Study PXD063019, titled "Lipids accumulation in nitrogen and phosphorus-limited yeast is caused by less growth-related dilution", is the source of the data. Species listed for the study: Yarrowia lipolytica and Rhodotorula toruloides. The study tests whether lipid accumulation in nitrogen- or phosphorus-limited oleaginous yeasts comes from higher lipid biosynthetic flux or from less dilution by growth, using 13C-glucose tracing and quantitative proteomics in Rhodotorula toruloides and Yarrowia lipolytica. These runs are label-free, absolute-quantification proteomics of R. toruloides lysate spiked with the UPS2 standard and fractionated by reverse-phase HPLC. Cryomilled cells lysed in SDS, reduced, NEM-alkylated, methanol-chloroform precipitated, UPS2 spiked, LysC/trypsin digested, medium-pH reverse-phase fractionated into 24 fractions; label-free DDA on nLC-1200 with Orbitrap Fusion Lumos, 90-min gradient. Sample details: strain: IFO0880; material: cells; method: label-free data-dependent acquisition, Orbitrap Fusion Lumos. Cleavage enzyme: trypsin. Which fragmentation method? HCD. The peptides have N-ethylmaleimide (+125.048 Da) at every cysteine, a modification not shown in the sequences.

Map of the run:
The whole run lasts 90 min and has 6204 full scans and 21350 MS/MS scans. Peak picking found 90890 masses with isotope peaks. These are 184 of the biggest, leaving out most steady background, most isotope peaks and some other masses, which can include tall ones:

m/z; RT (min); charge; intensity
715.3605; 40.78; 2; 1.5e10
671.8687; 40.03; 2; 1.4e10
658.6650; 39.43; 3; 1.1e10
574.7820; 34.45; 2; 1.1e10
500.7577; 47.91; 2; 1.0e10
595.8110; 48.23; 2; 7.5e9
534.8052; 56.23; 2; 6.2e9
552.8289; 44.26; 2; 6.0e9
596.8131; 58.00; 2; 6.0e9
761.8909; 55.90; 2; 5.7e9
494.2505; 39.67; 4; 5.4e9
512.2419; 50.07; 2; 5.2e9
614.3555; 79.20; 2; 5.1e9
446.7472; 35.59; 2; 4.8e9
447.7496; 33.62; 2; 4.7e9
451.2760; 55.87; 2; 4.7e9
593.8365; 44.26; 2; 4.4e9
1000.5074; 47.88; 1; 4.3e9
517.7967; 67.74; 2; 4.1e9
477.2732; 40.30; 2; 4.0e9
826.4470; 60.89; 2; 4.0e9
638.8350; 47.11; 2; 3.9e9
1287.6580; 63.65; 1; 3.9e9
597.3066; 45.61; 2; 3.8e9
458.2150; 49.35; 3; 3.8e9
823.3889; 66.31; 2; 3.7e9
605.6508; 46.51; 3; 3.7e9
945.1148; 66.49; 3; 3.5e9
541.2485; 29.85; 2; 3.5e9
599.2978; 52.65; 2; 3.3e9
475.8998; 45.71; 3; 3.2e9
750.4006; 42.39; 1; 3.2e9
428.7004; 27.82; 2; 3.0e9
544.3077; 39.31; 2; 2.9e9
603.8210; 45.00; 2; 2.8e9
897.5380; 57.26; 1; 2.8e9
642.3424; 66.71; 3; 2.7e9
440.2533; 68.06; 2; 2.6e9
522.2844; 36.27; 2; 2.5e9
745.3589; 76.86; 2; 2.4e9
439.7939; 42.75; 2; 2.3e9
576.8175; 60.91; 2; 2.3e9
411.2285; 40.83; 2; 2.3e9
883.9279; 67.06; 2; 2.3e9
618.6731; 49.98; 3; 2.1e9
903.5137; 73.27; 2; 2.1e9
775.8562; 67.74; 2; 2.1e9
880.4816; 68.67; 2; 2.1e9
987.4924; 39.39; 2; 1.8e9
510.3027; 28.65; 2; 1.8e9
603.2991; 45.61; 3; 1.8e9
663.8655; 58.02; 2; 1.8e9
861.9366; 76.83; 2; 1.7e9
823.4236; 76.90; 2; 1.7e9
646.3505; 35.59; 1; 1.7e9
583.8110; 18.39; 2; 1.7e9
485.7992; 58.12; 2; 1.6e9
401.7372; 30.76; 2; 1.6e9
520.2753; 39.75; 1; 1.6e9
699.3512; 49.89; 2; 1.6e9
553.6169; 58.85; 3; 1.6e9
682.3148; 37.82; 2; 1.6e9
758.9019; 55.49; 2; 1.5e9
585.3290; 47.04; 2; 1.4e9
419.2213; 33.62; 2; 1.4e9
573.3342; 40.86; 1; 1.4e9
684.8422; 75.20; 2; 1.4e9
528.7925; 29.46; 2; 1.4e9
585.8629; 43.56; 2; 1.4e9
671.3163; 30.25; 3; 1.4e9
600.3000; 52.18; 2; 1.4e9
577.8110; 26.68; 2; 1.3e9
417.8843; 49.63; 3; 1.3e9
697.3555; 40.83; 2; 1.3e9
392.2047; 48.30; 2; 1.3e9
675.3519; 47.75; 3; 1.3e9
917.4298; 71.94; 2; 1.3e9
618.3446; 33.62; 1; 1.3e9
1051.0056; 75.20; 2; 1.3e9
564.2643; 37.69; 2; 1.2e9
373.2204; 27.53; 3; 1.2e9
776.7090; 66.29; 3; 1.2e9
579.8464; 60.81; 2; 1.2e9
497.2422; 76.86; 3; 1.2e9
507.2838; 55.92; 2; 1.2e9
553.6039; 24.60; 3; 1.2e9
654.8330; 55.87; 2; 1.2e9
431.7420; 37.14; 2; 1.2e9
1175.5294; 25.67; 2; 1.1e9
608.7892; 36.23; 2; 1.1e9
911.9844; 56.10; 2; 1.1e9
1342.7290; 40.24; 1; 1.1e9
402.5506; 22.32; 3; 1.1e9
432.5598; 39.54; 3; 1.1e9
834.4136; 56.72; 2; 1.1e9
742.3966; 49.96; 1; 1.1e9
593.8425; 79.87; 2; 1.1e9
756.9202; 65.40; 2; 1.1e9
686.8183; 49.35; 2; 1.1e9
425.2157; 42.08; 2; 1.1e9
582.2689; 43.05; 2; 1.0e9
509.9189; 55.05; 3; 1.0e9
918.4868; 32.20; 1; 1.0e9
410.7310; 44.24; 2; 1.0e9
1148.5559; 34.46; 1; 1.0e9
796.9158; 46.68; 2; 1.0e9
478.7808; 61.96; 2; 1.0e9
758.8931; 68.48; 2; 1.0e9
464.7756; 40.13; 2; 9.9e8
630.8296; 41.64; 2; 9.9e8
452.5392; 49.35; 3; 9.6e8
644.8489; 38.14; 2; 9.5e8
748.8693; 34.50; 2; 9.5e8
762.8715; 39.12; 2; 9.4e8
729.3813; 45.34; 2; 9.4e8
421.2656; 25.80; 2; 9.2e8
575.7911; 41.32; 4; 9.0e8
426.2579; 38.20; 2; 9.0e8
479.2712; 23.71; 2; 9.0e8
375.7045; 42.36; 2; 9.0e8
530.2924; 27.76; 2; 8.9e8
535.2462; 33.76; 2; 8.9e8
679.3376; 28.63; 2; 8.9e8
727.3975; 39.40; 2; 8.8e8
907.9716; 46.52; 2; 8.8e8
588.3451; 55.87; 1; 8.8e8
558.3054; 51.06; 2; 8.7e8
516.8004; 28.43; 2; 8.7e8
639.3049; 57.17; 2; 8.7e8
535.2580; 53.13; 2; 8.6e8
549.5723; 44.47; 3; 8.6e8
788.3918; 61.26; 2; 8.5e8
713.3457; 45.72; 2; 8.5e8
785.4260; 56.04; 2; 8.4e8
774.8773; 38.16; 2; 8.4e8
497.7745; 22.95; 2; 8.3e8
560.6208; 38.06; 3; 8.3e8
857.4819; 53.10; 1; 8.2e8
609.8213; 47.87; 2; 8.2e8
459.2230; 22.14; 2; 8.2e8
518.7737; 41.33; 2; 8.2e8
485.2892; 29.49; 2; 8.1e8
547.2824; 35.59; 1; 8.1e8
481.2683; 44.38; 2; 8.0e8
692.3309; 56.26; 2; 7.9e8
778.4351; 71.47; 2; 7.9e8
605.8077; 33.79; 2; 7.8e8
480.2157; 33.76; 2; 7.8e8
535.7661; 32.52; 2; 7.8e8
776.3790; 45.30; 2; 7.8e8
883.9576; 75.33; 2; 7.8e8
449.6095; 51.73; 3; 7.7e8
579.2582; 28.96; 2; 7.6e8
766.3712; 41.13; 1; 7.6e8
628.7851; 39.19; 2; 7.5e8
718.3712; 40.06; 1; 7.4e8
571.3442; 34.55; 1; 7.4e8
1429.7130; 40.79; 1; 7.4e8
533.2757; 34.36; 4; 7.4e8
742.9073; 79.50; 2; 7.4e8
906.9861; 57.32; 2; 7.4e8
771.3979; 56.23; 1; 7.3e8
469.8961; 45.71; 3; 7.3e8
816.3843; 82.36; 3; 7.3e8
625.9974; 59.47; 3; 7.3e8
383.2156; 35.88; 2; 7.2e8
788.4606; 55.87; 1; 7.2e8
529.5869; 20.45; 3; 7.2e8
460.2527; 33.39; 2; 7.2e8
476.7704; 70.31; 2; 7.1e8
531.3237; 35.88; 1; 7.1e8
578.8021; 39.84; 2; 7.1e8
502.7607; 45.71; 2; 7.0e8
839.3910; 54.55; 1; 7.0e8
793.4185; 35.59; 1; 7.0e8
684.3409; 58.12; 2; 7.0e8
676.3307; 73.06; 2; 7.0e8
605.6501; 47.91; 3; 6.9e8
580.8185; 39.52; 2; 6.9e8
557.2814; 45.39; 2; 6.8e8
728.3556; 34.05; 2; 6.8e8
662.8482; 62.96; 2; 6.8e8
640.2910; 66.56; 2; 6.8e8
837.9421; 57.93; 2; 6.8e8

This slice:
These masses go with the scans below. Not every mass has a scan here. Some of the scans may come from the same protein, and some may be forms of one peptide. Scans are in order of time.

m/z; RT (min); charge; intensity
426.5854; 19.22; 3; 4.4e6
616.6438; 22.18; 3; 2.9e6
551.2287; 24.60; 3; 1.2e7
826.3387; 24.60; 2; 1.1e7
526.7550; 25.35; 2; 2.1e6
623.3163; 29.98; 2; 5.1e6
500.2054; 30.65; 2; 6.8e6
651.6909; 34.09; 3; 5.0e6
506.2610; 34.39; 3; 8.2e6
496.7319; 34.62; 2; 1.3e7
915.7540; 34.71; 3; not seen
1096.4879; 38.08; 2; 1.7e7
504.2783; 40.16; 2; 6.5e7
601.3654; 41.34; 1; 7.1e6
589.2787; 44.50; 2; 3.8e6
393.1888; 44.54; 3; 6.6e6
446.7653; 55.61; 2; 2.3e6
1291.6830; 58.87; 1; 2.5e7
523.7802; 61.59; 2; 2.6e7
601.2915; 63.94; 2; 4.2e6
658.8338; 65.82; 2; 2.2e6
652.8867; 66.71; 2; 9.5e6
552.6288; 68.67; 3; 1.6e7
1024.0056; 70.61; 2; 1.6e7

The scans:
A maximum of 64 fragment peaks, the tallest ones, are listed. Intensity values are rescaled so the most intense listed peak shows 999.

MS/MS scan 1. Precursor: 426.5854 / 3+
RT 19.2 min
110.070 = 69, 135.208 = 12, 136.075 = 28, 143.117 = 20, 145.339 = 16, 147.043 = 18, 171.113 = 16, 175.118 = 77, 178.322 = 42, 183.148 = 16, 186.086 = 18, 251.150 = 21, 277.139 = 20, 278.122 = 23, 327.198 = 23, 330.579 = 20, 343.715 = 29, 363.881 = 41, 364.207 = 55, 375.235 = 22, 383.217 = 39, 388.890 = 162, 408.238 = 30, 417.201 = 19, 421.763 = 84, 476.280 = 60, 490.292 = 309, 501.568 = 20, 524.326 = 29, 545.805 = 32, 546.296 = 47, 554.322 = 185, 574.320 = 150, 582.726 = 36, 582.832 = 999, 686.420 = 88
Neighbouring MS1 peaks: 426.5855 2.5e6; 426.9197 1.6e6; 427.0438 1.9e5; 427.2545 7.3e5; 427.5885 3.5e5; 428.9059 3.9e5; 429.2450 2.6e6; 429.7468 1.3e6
Fragment matches:
- immonium H, 110.070
- a2, 143.117
- b2, 171.113
- y1, 175.118
- internal-GQ, 186.086
- y8³⁺, 327.198
- y6²⁺, 343.715
- y3, 375.235
- y10³⁺, 388.890
- y7²⁺, 421.763
- y4, 476.280
- y8²⁺, 490.292
- y9-NH3²⁺, 545.805
- y9²⁺, 554.322
- b5-H2O, 574.320
- y10²⁺, 582.832
- y6, 686.420
Peptide matches:
1) IGQHRPITVTR 99%

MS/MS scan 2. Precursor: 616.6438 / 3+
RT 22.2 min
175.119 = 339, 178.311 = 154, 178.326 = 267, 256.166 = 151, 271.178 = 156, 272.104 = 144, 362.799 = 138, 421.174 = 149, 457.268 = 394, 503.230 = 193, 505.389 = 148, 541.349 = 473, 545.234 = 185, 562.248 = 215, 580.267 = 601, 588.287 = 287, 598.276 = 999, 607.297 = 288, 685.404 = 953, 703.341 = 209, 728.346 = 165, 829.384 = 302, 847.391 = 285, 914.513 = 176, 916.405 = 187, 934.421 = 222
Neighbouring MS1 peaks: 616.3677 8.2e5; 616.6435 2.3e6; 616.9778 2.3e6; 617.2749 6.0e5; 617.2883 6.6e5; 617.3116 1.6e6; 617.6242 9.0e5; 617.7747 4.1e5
Fragment matches:
- y1, 175.119
- y5²⁺, 271.178
- y5, 541.349
- y7, 685.404
- b7, 703.341
- b9-H2O, 829.384
- b9, 847.391
- y9, 914.513
- b10-H2O, 916.405
- b10, 934.421
Peptide matches:
1) SRSGSVEGSSTQGSPVVAR 90%

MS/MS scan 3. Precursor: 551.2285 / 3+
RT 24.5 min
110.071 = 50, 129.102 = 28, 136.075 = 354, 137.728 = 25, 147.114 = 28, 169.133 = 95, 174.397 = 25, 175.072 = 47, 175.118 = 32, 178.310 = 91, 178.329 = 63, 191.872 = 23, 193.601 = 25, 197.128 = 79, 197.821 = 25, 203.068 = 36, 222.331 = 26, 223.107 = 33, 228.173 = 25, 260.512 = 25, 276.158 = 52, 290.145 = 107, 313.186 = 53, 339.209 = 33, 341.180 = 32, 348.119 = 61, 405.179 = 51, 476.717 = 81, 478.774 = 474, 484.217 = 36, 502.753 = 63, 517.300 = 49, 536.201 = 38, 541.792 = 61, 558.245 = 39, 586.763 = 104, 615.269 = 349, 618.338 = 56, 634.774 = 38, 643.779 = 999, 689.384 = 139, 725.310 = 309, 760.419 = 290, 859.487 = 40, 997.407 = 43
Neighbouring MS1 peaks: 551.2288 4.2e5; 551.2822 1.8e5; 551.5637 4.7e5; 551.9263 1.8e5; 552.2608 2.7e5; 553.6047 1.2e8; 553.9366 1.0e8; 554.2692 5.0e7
Fragment matches:
- immonium Y, 136.075
- a2, 175.072
- y1, 175.118
- b2, 203.068
- y2, 290.145
- b3-H2O, 348.119
- y3, 405.179
- y9²⁺, 476.717
- y10²⁺, 558.245
- y11²⁺, 586.763
- y12²⁺, 615.269
- y13-H2O²⁺, 634.774
- y13²⁺, 643.779
- y14²⁺, 725.310
Peptide matches:
1) DSYGGGYGGGYGRDDR 99%
Probable co-eluting peptide: GSPVAATPTATK, charge 2, m/z 550.80; its peaks: y1 147.114, b4 341.180, y5 517.300, y7 689.384, y8 760.419, y9 859.487

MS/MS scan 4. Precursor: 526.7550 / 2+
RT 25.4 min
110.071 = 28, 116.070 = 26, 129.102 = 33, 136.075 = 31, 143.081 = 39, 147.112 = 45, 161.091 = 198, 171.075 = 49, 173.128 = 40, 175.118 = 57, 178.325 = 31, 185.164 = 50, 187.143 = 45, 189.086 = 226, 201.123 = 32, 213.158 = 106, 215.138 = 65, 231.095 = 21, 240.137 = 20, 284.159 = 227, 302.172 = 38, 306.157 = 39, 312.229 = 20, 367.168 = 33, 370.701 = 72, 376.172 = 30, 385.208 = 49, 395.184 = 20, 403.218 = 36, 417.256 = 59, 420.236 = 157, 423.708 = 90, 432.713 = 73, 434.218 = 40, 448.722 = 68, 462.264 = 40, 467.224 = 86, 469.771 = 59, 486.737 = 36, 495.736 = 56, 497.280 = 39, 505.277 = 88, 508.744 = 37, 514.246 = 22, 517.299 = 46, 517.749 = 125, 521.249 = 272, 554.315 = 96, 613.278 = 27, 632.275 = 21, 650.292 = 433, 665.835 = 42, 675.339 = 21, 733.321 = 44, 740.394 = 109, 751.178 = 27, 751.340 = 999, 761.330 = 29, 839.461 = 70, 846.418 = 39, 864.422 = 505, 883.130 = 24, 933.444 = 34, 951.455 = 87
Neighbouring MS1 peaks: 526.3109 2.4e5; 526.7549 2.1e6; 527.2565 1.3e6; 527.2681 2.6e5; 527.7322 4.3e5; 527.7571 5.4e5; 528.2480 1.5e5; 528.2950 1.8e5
Fragment matches:
- a2, 161.091
- b2-H2O, 171.075
- internal-SL-CO, 173.128
- y1, 175.118
- internal-LT-CO, 187.143
- b2, 189.086
- internal-SL, 201.123
- internal-LT, 215.138
- internal-TE, 231.095
- b3-H2O, 284.159
- b3, 302.172
- y2, 306.157
- y6-H2O²⁺, 367.168
- y6²⁺, 376.172
- b4-H2O, 385.208
- b4, 403.218
- y7-H2O²⁺, 423.708
- y7²⁺, 432.713
- y3, 434.218
- y8-H2O²⁺, 467.224
- b5-H2O, 514.246
- precursor-H2O²⁺, 517.749
- y4, 521.249
- y5-H2O, 632.275
- y5, 650.292
- y6-H2O, 733.321
- y6, 751.340
- y7-H2O, 846.418
- y7, 864.422
- y8-H2O, 933.444
- y8, 951.455
Peptide matches:
1) TSLTESQMR 99%

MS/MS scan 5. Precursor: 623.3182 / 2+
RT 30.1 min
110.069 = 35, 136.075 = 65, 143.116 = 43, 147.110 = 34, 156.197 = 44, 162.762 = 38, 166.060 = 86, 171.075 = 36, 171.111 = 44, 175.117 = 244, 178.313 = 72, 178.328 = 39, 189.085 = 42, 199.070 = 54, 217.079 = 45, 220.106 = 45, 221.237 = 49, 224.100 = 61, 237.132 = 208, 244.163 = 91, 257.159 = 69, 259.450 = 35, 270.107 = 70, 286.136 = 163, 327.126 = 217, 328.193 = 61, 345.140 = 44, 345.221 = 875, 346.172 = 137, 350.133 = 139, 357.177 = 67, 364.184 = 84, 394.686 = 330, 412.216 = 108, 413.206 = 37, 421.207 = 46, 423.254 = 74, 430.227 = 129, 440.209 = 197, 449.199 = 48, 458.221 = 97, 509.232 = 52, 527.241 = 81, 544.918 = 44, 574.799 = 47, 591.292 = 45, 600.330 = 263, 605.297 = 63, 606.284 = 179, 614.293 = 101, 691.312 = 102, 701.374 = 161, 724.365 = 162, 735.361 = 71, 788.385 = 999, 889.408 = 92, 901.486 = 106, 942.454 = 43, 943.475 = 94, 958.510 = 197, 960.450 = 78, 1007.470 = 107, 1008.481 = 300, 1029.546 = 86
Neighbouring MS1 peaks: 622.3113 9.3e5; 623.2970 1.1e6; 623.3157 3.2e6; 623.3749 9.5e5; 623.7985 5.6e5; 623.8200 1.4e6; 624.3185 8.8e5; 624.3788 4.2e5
Fragment matches:
- y1, 147.110
- a2, 189.085
- b2-H2O, 199.070
- b2, 217.079
- y2, 244.163
- b3-H2O, 270.107
- internal-STP, 286.136
- b4-H2O, 327.126
- b4, 345.140
- a5, 430.227
- b5-H2O, 440.209
- b5, 458.221
- b6-H2O, 527.241
- y6, 600.330
- y7, 701.374
- y9, 901.486
- y10, 958.510
- y11, 1029.546
Peptide matches:
1) ESAGLSTPTSAPK 99%

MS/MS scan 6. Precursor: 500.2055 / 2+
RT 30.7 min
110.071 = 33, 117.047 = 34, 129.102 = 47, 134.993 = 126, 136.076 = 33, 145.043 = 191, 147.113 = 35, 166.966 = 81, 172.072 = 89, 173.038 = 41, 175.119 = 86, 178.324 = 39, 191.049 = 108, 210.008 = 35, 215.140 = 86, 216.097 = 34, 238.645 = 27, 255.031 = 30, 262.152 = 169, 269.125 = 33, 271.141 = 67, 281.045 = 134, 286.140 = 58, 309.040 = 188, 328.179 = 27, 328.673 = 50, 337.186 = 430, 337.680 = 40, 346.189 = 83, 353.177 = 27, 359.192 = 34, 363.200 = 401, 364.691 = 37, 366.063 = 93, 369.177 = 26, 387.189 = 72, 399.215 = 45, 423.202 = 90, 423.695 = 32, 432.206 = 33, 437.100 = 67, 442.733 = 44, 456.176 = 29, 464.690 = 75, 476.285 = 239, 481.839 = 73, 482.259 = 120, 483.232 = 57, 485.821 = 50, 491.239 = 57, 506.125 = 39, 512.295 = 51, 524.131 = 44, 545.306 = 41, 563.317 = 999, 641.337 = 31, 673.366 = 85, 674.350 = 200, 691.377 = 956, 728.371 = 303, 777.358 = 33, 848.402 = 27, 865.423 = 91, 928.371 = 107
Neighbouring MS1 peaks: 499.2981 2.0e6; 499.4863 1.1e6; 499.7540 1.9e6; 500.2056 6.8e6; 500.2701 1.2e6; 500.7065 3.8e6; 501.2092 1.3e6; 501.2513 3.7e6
Fragment matches: none
Peptide matches: not identified

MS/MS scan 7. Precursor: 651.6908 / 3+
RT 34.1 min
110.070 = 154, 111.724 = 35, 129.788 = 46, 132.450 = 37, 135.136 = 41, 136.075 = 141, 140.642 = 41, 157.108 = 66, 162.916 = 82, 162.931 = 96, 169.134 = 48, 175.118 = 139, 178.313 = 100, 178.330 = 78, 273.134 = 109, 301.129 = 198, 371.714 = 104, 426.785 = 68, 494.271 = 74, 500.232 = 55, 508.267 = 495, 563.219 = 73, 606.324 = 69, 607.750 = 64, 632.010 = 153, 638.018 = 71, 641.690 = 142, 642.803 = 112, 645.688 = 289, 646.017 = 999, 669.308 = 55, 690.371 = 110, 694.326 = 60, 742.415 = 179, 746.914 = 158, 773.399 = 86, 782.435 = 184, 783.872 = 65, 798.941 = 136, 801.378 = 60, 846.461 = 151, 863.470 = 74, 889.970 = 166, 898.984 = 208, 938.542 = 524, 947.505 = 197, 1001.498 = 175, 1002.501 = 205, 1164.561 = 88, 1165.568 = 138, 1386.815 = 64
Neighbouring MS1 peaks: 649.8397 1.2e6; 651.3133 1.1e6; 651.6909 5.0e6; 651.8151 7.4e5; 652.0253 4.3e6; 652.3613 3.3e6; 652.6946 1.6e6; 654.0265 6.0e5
Fragment matches:
- y1-H2O, 157.108
- y1, 175.118
- y7²⁺, 371.714
- b10²⁺, 508.267
- b12²⁺, 606.324
- precursor-H2O³⁺, 645.688
- precursor-NH3³⁺, 646.017
- b14²⁺, 690.371
- y7, 742.415
- b15²⁺, 746.914
- b16²⁺, 782.435
- y16²⁺, 798.941
- b17²⁺, 846.461
- y17²⁺, 863.470
- b18²⁺, 889.970
- y18²⁺, 898.984
- y9, 938.542
Peptide matches:
1) RAESAASSVRPVPALAQSR 99%

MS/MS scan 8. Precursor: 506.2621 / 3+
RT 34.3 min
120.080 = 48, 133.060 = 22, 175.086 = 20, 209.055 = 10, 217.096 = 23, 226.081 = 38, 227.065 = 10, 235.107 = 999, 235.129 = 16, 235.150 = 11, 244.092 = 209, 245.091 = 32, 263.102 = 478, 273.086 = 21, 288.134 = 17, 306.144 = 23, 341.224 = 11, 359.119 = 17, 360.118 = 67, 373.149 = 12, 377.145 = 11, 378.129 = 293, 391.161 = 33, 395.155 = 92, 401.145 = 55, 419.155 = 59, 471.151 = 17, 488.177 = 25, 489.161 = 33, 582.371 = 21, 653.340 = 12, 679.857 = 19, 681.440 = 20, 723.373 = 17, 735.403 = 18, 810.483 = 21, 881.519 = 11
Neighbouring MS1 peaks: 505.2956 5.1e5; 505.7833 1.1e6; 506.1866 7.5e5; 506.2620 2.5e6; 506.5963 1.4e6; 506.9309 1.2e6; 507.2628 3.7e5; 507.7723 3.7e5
Fragment matches: none
Peptide matches: unassigned

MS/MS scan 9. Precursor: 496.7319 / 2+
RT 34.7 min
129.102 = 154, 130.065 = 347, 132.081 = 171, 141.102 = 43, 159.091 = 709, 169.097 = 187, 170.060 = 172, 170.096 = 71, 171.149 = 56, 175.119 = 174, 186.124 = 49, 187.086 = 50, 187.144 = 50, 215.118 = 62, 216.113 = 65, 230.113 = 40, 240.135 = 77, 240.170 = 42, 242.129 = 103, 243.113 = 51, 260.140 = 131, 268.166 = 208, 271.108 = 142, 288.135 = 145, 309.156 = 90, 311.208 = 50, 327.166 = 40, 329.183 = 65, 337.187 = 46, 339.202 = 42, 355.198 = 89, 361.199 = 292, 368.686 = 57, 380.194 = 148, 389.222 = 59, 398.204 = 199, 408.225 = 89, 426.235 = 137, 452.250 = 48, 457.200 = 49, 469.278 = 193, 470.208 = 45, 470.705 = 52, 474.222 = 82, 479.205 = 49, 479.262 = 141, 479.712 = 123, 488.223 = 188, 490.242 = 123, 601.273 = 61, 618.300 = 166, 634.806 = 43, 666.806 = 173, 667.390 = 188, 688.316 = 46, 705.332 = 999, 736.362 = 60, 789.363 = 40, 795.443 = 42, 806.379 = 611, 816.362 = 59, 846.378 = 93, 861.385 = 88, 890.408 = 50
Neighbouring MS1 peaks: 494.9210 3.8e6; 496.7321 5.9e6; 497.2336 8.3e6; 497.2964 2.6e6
Fragment matches:
- immonium W, 159.091
- y1, 175.119
- a2, 260.140
- b2, 288.135
- y2, 361.199
- precursor-NH3²⁺, 488.223
- y3, 490.242
- y4-NH3, 601.273
- y4, 618.300
- y5, 705.332
- y6, 806.379
Peptide matches:
1) WTSQEWR 99%

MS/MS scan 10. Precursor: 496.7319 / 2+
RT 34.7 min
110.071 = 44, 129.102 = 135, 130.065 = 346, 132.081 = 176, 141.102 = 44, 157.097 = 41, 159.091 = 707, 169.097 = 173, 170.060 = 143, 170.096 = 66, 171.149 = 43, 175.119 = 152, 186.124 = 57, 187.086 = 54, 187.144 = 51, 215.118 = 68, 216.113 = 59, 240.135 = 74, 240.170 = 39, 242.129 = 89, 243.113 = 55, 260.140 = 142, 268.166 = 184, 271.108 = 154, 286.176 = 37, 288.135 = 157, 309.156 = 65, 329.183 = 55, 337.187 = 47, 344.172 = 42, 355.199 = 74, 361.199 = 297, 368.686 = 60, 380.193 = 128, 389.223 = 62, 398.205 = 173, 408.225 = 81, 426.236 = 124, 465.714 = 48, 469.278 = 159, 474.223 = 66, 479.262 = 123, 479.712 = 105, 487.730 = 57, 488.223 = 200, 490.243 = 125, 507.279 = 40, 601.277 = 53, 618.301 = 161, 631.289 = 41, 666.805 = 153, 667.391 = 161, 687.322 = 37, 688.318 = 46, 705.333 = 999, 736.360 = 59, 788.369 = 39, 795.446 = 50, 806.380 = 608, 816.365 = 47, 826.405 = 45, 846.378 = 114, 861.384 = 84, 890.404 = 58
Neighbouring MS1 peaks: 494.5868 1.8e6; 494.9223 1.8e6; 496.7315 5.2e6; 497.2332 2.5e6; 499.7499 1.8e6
The same precursor as scan 9 and at about the same time. Recurring here: scan 9's b2, y1, y2, y3, y4, y5 and y6.
Fragment matches:
- immonium W, 159.091
- y1, 175.119
- a2, 260.140
- b2, 288.135
- y2-NH3, 344.172
- y2, 361.199
- precursor-H2O²⁺, 487.730
- precursor-NH3²⁺, 488.223
- y3, 490.243
- y4-NH3, 601.277
- y4, 618.301
- y5-H2O, 687.322
- y5, 705.333
- y6-H2O, 788.369
- y6, 806.380
Peptide matches:
1) WTSQEWR 99%

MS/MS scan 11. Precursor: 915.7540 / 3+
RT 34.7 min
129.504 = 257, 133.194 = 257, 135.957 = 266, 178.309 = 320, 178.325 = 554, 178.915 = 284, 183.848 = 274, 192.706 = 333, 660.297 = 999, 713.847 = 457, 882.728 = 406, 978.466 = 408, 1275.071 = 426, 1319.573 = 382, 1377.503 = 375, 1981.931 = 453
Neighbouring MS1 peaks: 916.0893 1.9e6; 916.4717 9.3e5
Fragment matches:
- y14²⁺, 660.297
- b13²⁺, 713.847
- y26³⁺, 882.728
- y25²⁺, 1275.071
- y14, 1319.573
Peptide matches:
1) VPLQDTTRDESPSPGSDANASDSVGSR 60%

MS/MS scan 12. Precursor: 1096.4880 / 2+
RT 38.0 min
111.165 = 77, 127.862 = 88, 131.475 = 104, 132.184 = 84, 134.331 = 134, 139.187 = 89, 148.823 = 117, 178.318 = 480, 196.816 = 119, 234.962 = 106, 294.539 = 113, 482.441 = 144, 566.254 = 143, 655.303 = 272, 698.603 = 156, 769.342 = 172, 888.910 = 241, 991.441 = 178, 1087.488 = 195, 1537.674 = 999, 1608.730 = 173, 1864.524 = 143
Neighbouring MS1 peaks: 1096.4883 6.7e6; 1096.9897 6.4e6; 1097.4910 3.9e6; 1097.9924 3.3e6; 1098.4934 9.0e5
Fragment matches:
- b6-H2O, 566.254
- b7, 655.303
- y16²⁺, 769.342
- y19²⁺, 888.910
- y10, 991.441
- precursor-H2O²⁺, 1087.488
- y16, 1537.674
- y17, 1608.730
Peptide matches:
1) QSEAPAAPGGFTSGTGANAEDEK 60%

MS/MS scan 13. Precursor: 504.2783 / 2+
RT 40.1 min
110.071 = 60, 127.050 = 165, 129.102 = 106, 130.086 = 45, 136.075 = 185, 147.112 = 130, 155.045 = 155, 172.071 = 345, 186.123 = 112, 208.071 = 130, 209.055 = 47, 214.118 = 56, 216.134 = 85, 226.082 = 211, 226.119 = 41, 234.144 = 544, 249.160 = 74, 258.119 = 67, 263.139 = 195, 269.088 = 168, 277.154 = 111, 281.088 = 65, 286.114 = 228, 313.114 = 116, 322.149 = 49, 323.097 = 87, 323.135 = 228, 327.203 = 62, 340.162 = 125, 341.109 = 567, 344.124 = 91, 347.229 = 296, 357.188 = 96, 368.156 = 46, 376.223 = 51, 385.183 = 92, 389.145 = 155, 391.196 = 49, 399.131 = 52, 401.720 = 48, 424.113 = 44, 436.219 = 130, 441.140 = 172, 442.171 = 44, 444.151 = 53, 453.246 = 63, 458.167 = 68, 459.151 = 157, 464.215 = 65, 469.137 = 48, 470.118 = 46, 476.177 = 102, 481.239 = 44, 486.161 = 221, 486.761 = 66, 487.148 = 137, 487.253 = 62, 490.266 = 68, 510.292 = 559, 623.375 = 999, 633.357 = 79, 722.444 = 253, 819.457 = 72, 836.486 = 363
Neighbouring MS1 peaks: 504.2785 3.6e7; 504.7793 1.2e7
Fragment matches:
- y1-H2O, 129.102
- y1-NH3, 130.086
- immonium Y, 136.075
- y1, 147.112
- b2-NH3, 155.045
- b2, 172.071
- internal-NV-CO, 186.123
- internal-NV, 214.118
- y2-H2O, 216.134
- y2, 234.144
- internal-LY-CO, 249.160
- a3, 258.119
- b3-NH3, 269.088
- internal-LY, 277.154
- b3, 286.114
- internal-NVL, 327.203
- y3, 347.229
- a4, 357.188
- b4-NH3, 368.156
- internal-VLY, 376.223
- b4, 385.183
- b5-NH3, 481.239
- internal-NVLY, 490.266
- y4, 510.292
- y5, 623.375
- y6, 722.444
- y7-NH3, 819.457
- y7, 836.486
Peptide matches:
1) GNNVLYISK 99%

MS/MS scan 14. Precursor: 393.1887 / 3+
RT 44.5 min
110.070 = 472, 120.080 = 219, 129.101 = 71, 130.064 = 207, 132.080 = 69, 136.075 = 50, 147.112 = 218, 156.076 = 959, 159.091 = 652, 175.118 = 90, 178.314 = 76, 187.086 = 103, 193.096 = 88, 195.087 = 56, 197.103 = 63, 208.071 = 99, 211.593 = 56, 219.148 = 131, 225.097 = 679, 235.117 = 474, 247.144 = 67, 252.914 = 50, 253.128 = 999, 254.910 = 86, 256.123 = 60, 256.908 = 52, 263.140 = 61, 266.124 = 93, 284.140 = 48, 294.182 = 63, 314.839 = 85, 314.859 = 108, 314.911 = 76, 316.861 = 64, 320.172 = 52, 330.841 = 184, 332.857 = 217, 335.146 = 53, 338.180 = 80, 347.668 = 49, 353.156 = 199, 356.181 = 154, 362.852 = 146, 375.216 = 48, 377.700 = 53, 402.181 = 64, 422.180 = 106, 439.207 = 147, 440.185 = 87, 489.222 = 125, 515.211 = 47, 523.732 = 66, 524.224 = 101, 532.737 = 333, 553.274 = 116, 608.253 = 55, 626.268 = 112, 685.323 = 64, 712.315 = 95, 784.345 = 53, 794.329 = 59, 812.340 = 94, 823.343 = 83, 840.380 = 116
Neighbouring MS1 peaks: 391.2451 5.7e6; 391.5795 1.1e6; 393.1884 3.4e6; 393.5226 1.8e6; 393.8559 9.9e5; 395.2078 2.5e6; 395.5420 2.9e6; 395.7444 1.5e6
Fragment matches:
- immonium H, 110.070
- y1, 156.076
- immonium W, 159.091
- internal-SH-CO, 197.103
- internal-SH, 225.097
- y2-H2O, 235.117
- y2, 253.128
- internal-HQ, 266.124
- internal-WP, 284.140
- b3-H2O, 320.172
- internal-SHQ-H2O, 335.146
- b3, 338.180
- internal-SHQ, 353.156
- y3, 439.207
- internal-SHQS, 440.185
- y7²⁺, 489.222
- y8-H2O²⁺, 523.732
- y8-NH3²⁺, 524.224
- y8²⁺, 532.737
- b5, 553.274
- y5, 712.315
- y6-NH3, 823.343
- y6, 840.380
Peptide matches:
1) LSHQSWWPH 99%

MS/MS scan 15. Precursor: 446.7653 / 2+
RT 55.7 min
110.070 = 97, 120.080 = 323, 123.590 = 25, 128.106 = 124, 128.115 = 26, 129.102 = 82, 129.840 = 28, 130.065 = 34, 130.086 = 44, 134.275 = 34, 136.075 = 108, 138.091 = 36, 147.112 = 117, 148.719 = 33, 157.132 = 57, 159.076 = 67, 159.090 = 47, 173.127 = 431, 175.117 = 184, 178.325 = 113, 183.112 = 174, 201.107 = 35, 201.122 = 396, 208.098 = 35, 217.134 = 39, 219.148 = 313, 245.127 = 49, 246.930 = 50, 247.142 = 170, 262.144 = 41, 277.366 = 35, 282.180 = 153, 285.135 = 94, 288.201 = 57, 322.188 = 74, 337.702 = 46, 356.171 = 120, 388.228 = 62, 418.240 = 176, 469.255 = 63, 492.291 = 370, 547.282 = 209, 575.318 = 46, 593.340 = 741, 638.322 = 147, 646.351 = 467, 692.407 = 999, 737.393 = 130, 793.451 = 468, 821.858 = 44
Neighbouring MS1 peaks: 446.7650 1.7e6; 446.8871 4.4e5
Fragment matches:
- immonium F, 120.080
- internal-TG, 159.076
- a2, 173.127
- y1, 175.117
- b2-H2O, 183.112
- b2, 201.122
- b3-H2O, 282.180
- y2, 322.188
- y6-H2O²⁺, 337.702
- y7-H2O²⁺, 388.228
- y3-NH3, 418.240
- y4, 492.291
- y5, 593.340
- y6, 692.407
- y7, 793.451
Peptide matches:
1) VTVTGIFR 99%

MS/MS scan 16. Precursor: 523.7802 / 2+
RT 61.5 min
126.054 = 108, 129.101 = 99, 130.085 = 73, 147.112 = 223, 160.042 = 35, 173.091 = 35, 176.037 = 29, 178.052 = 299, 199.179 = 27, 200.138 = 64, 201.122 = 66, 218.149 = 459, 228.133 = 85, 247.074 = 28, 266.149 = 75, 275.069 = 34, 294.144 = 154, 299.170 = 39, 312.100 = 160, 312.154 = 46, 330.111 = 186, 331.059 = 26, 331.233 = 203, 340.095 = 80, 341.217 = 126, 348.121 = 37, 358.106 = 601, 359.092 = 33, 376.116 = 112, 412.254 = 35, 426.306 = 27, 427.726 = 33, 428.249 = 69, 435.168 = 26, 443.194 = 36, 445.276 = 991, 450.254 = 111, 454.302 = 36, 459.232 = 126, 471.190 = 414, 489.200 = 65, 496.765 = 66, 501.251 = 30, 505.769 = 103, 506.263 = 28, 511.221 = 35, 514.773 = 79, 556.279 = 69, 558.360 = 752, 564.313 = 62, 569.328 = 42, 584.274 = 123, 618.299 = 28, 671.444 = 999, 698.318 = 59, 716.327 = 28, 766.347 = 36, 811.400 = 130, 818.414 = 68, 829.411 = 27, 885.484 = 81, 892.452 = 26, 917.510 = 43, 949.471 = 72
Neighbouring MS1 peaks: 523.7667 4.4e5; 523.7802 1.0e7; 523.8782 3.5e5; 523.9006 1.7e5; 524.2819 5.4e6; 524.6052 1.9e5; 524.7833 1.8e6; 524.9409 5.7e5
Fragment matches:
- y1-H2O, 129.101
- y1-NH3, 130.085
- y1, 147.112
- a2, 199.179
- y2-H2O, 200.138
- y2-NH3, 201.122
- y2, 218.149
- internal-NLA, 299.170
- y3, 331.233
- internal-MDE-H2O, 358.106
- internal-MDE, 376.116
- y4-NH3, 428.249
- y4, 445.276
- internal-IMDE, 489.200
- precursor-H2O²⁺, 514.773
- b5-H2O, 584.274
- b6-H2O, 698.318
- b6, 716.327
- b7-H2O, 811.400
- b7, 829.411
Peptide matches:
1) LIMDENLAK 60%

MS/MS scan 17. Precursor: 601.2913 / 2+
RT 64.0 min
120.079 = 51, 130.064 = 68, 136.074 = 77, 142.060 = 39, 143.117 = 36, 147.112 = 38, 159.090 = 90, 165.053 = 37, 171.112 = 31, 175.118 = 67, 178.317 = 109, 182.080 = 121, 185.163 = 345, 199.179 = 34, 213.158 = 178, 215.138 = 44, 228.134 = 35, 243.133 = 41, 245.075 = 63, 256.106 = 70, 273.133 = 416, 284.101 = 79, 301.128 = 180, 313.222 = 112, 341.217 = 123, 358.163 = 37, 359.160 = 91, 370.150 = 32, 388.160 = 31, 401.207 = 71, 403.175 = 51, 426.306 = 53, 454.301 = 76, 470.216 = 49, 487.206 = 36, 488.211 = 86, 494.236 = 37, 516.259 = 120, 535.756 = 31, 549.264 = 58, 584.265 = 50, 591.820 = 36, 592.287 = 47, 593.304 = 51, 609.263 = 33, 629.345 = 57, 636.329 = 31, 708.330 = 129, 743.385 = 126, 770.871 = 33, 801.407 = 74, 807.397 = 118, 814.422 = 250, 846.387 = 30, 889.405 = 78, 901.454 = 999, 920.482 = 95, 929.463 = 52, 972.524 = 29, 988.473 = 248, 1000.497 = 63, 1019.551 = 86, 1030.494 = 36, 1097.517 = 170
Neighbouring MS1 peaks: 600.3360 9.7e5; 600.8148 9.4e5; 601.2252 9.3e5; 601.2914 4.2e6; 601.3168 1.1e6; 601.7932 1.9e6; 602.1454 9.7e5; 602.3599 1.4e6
Fragment matches:
- immonium W, 159.090
- y1, 175.118
- internal-NI, 228.134
- a2, 273.133
- b2-NH3, 284.101
- b2, 301.128
- internal-NII, 341.217
- b3-H2O, 370.150
- b3, 388.160
- y2, 403.175
- y3, 516.259
- y8-NH3²⁺, 535.756
- precursor-H2O²⁺, 592.287
- y4, 629.345
- y5, 743.385
- y6, 814.422
- y7, 901.454
Peptide matches:
1) NWSANIICR 99%

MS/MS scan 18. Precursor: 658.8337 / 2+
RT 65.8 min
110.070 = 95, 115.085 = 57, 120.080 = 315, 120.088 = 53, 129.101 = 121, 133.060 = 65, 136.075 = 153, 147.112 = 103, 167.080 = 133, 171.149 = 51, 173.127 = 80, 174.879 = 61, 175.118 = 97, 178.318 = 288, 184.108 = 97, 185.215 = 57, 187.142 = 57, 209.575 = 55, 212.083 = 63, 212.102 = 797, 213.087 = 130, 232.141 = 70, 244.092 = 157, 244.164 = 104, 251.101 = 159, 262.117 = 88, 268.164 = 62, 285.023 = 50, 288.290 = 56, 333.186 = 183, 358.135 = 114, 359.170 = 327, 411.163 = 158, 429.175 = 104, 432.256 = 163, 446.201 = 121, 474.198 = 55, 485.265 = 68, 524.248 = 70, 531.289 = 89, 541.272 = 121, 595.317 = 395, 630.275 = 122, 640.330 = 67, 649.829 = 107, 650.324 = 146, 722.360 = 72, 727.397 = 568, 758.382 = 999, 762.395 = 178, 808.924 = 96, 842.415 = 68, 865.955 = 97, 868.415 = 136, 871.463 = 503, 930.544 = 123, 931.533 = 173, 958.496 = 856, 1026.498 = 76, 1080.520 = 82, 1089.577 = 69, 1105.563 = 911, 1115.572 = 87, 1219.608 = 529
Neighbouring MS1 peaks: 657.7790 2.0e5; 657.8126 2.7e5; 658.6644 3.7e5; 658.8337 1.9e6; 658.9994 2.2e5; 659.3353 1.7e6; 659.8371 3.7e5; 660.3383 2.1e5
Fragment matches:
- immonium F, 120.080
- immonium Y, 136.075
- y1, 175.118
- a2, 184.108
- b2, 212.102
- y2, 232.141
- internal-NF, 262.117
- y3, 333.186
- b3, 359.170
- b4-NH3, 429.175
- y4, 432.256
- b4, 446.201
- b5-H2O, 541.272
- y5, 595.317
- precursor-H2O²⁺, 649.829
- precursor-NH3²⁺, 650.324
- y6, 758.382
- y7, 871.463
- y8, 958.496
- y9, 1105.563
- y10, 1219.608
Peptide matches:
1) PNFSLYYVTGR 99%

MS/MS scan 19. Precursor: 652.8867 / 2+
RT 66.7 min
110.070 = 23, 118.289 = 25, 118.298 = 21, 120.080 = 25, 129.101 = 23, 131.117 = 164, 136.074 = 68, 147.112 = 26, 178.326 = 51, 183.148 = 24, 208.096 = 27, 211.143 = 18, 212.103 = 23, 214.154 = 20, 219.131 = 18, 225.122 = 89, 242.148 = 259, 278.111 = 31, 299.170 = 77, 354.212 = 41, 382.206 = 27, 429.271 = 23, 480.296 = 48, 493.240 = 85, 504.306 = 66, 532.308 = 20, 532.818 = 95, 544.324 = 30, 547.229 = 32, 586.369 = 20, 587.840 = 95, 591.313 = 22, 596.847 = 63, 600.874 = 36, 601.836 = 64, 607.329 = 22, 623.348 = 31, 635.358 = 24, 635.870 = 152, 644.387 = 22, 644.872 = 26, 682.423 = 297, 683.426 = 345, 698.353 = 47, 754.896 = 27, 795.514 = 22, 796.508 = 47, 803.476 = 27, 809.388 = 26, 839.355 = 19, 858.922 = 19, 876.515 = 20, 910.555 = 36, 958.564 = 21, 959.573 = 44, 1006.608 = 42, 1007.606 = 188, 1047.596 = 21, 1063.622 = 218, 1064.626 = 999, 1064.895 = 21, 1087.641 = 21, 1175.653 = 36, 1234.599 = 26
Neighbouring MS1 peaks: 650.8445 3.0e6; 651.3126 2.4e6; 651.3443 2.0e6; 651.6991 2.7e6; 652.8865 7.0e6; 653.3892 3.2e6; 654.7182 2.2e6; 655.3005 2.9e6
Fragment matches:
- a2, 214.154
- y2, 219.131
- b2-NH3, 225.122
- b2, 242.148
- b3, 299.170
- internal-GPNL, 382.206
- y4, 429.271
- b5-NH3, 493.240
- y10²⁺, 532.308
- y11-NH3²⁺, 587.840
- b6, 623.348
- precursor-NH3²⁺, 644.387
- y6, 682.423
- y7, 795.514
- b8, 876.515
- y9, 1006.608
- y10, 1063.622
Peptide matches:
1) LQGPNLPRPLLS 99%

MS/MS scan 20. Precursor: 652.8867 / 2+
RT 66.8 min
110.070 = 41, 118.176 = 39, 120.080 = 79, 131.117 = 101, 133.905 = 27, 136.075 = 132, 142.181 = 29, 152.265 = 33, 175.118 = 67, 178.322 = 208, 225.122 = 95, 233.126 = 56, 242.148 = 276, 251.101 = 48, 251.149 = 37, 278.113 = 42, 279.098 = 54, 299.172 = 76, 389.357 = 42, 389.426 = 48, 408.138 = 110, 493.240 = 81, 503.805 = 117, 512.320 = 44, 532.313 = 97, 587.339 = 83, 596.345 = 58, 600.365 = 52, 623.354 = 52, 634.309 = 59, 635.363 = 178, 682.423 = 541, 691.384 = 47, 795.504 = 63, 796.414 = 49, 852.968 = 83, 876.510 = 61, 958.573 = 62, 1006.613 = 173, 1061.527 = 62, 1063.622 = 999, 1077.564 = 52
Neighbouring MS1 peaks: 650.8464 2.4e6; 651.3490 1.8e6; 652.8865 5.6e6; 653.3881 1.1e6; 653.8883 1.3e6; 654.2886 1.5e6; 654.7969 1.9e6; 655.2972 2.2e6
Same precursor as scan 19 and at about the same time. Recurring here: that scan's b3, b6, b8, y6, y7, y9, y10 and y10²⁺.
Fragment matches:
- b2-NH3, 225.122
- b2, 242.148
- b3, 299.172
- b5-NH3, 493.240
- y9²⁺, 503.805
- y10²⁺, 532.313
- y11-H2O²⁺, 587.339
- y11²⁺, 596.345
- b11²⁺, 600.365
- b6, 623.354
- y6, 682.423
- y7, 795.504
- b8, 876.510
- y9, 1006.613
- y10, 1063.622
Peptide matches:
1) LQGPNLPRPLLS 99%

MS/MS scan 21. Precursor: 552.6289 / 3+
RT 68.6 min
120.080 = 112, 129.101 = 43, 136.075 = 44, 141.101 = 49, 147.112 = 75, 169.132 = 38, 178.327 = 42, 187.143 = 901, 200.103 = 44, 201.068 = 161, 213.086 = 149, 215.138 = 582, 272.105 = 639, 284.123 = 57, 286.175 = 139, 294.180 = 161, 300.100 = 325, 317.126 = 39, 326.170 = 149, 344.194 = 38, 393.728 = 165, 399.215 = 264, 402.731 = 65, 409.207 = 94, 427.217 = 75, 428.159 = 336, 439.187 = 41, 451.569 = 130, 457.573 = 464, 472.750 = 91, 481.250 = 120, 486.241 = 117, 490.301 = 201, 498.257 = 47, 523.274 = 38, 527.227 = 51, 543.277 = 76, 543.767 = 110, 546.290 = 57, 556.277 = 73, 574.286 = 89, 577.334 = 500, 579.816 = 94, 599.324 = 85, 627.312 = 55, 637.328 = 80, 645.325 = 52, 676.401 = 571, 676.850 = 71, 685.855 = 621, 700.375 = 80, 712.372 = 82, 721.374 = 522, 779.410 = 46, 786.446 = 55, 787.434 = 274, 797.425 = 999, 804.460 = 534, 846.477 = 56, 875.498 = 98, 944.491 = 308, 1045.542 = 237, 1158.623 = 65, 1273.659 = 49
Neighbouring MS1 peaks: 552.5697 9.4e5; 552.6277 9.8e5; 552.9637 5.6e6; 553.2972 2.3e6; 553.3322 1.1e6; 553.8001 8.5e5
Fragment matches:
- immonium F, 120.080
- a2, 187.143
- internal-PD, 213.086
- b2, 215.138
- internal-APD, 284.123
- b3, 286.175
- internal-PDL, 326.170
- internal-PDLT, 427.217
- y12³⁺, 457.573
- y8²⁺, 472.750
- y13³⁺, 481.250
- y4, 486.241
- b5, 498.257
- y9²⁺, 523.274
- internal-PDLTF, 574.286
- y10²⁺, 579.816
- y5, 599.324
- y11²⁺, 637.328
- y12-H2O²⁺, 676.850
- y12²⁺, 685.855
- y6, 700.375
- y13-H2O²⁺, 712.372
- y13²⁺, 721.374
- y7-H2O, 779.410
- y7, 797.425
- y8, 944.491
- y9, 1045.542
- y10, 1158.623
- y11, 1273.659
Peptide matches:
1) TLAPDLTFPTLSHSR 99%

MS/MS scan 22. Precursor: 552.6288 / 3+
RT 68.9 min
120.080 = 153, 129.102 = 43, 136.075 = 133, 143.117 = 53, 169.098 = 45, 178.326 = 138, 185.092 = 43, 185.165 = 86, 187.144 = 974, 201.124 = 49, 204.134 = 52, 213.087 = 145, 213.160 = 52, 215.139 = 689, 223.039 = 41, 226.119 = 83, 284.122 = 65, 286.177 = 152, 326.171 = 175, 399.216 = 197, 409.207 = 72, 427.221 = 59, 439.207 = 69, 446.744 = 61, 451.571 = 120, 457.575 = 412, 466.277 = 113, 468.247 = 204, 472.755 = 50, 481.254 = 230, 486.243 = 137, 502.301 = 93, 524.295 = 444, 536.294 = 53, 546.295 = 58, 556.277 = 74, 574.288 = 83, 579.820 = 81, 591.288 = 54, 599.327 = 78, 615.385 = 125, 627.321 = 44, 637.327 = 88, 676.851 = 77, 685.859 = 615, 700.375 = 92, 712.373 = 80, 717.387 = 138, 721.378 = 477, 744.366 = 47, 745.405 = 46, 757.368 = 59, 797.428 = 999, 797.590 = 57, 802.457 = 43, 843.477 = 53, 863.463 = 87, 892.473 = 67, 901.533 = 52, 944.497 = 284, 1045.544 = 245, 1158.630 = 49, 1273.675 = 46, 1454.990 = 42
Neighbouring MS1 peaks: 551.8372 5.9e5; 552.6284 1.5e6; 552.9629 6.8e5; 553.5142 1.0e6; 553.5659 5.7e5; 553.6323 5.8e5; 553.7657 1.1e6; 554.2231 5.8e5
Same precursor as scan 21 and at about the same time. Shared peaks include that scan's y9, y10, y10²⁺, y11²⁺, y12²⁺, y12³⁺, y13²⁺ and y13³⁺.
Fragment matches:
- immonium F, 120.080
- internal-AP, 169.098
- internal-PD-CO, 185.092
- a2, 187.144
- internal-LS, 201.124
- internal-PD, 213.087
- b2, 215.139
- b3, 286.177
- internal-PDL, 326.171
- internal-PDLT, 427.221
- y12³⁺, 457.575
- y8²⁺, 472.755
- y13³⁺, 481.254
- y4, 486.243
- internal-PDLTF, 574.288
- y10²⁺, 579.820
- y5, 599.327
- y11²⁺, 637.327
- y12-H2O²⁺, 676.851
- y12²⁺, 685.859
- y6, 700.375
- y13-H2O²⁺, 712.373
- y13²⁺, 721.378
- y7, 797.428
- y8, 944.497
- y9, 1045.544
- y10, 1158.630
Peptide matches:
1) TLAPDLTFPTLSHSR 99%

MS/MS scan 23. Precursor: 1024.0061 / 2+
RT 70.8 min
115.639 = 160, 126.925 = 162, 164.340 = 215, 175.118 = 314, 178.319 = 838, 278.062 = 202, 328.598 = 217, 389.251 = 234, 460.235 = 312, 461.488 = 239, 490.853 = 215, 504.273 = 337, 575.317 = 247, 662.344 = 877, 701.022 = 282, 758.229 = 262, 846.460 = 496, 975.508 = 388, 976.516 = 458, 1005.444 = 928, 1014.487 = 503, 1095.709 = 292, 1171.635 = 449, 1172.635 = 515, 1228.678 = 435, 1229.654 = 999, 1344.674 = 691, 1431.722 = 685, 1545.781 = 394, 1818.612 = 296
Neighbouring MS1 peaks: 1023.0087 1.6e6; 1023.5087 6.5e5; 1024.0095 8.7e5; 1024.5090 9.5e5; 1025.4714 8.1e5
Fragment matches:
- y1, 175.118
- y3, 389.251
- y4, 504.273
- y5, 575.317
- y6, 662.344
- y8, 846.460
- y9, 975.508
- y9+i, 976.516
- precursor-H2O²⁺, 1014.487
- y11, 1171.635
- y11+i, 1172.635
- y12, 1228.678
Peptide matches:
1) LAGASTN[Deamidated]SDGPVEALSADLTR picked at isotope +1 55%
2) LAGASTNSDGPVEALSADLTR picked at isotope +2 35%
Deamidation and a 13C precursor both add about 1 Da.

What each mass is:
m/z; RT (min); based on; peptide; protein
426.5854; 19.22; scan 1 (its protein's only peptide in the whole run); IGQHRPITVTR; RHTO0S28e00452g1_1 (A0A061BNK2) (rests on one peptide)
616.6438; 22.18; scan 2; SRSGSVEGSSTQGSPVVAR; Threonine/serine exporter-like N-terminal domain-containing protein (A0A2T0AHQ1)
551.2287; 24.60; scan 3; DSYGGGYGGGYGRDDR; Branchpoint-bridging protein (A0A0K3CG57)
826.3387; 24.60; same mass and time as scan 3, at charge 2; DSYGGGYGGGYGRDDR; Branchpoint-bridging protein (A0A0K3CG57)
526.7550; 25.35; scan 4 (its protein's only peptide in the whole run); TSLTESQMR; Uncharacterized protein (A0A2T0A052) (rests on one peptide)
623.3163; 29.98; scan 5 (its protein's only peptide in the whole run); ESAGLSTPTSAPK; BY PROTMAP: gi|472580375|gb|EMS18182.1| telomeric DNA binding protein [Rhodosporidium toruloides NP11] gi|647402902|emb|CDR49088.1| RHTO0S23e00386g1_1 [Rhodosporidium toruloides] (A0A0K3CD09) (rests on one peptide)
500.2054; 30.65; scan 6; unlabelled; -
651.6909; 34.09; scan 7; RAESAASSVRPVPALAQSR; Proteophosphoglycan ppg4 (A0A2T0A9L4)
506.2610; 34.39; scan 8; unlabelled; -
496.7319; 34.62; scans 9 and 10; WTSQEWR; Proteophosphoglycan ppg4 (A0A2T0A9L4)
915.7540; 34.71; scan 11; VPLQDTTRDESPSPGSDANASDSVGSR (uncertain); Proteophosphoglycan ppg4 (A0A2T0A9L4), if the peptide is right
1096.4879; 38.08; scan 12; QSEAPAAPGGFTSGTGANAEDEK (uncertain); Threonine/serine exporter-like N-terminal domain-containing protein (A0A2T0AHQ1), if the peptide is right
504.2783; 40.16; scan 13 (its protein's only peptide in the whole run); GNNVLYISK; U6 snRNA-associated Sm-like protein LSm6 (A0A511KK38) (rests on one peptide)
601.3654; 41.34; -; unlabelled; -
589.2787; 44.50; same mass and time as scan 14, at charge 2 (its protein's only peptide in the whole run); LSHQSWWPH; Nuclear movement protein nudC (A0A0K3CER4) (rests on one peptide)
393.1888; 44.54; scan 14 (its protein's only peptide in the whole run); LSHQSWWPH; Nuclear movement protein nudC (A0A0K3CER4) (rests on one peptide)
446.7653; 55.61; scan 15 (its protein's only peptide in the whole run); VTVTGIFR; DNA helicase (A0A061BJ34) (rests on one peptide)
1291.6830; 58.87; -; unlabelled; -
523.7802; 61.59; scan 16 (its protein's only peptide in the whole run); LIMDENLAK (uncertain); NUC071 domain-domain-containing protein (A0A371BX70), if the peptide is right (rests on one peptide)
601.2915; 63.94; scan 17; NWSANIICR; Branchpoint-bridging protein (A0A0K3CG57)
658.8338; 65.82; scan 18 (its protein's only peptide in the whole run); PNFSLYYVTGR; Thiamine biosynthetic bifunctional enzyme Thi4 (A0A2T0A648) (rests on one peptide)
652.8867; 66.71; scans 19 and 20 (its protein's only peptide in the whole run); LQGPNLPRPLLS; RHTO0S07e03070g1_1 (A0A061B724) (rests on one peptide)
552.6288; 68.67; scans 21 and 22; TLAPDLTFPTLSHSR; Proteophosphoglycan ppg4 (A0A2T0A9L4)
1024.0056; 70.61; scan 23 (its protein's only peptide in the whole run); LAGASTN[Deamidated]SDGPVEALSADLTR picked at isotope +1 (uncertain); BY PROTMAP: gi|472580375|gb|EMS18182.1| telomeric DNA binding protein [Rhodosporidium toruloides NP11] gi|647402902|emb|CDR49088.1| RHTO0S23e00386g1_1 [Rhodosporidium toruloides] (A0A0K3CD09) (rests on one peptide)

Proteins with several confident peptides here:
- Scans 3 and 17: 2 peptides of Branchpoint-bridging protein (FGENESH: predicted gene_3.493, A0A0K3CG57). These scans cover residues 46-61 and 406-414 of its 1061 residues.
- Scans 5 and 23: 2 peptides of BY PROTMAP: gi|472580375|gb|EMS18182.1| telomeric DNA binding protein [Rhodosporidium toruloides NP11] gi|647402902|emb|CDR49088.1| RHTO0S23e00386g1_1 [Rhodosporidium toruloides] (FGENESH: predicted gene_5.179, A0A0K3CD09). These scans cover residues 785-797 and 820-840 of its 1089 residues.
- Scans 7, 9, 10, 21 and 22: 3 peptides of Proteophosphoglycan ppg4 (AAT19DRAFT_15035, A0A2T0A9L4). These scans cover residues 953-967, 1106-1112 and 1199-1217 of its 1604 residues. Scan 11 may belong here too.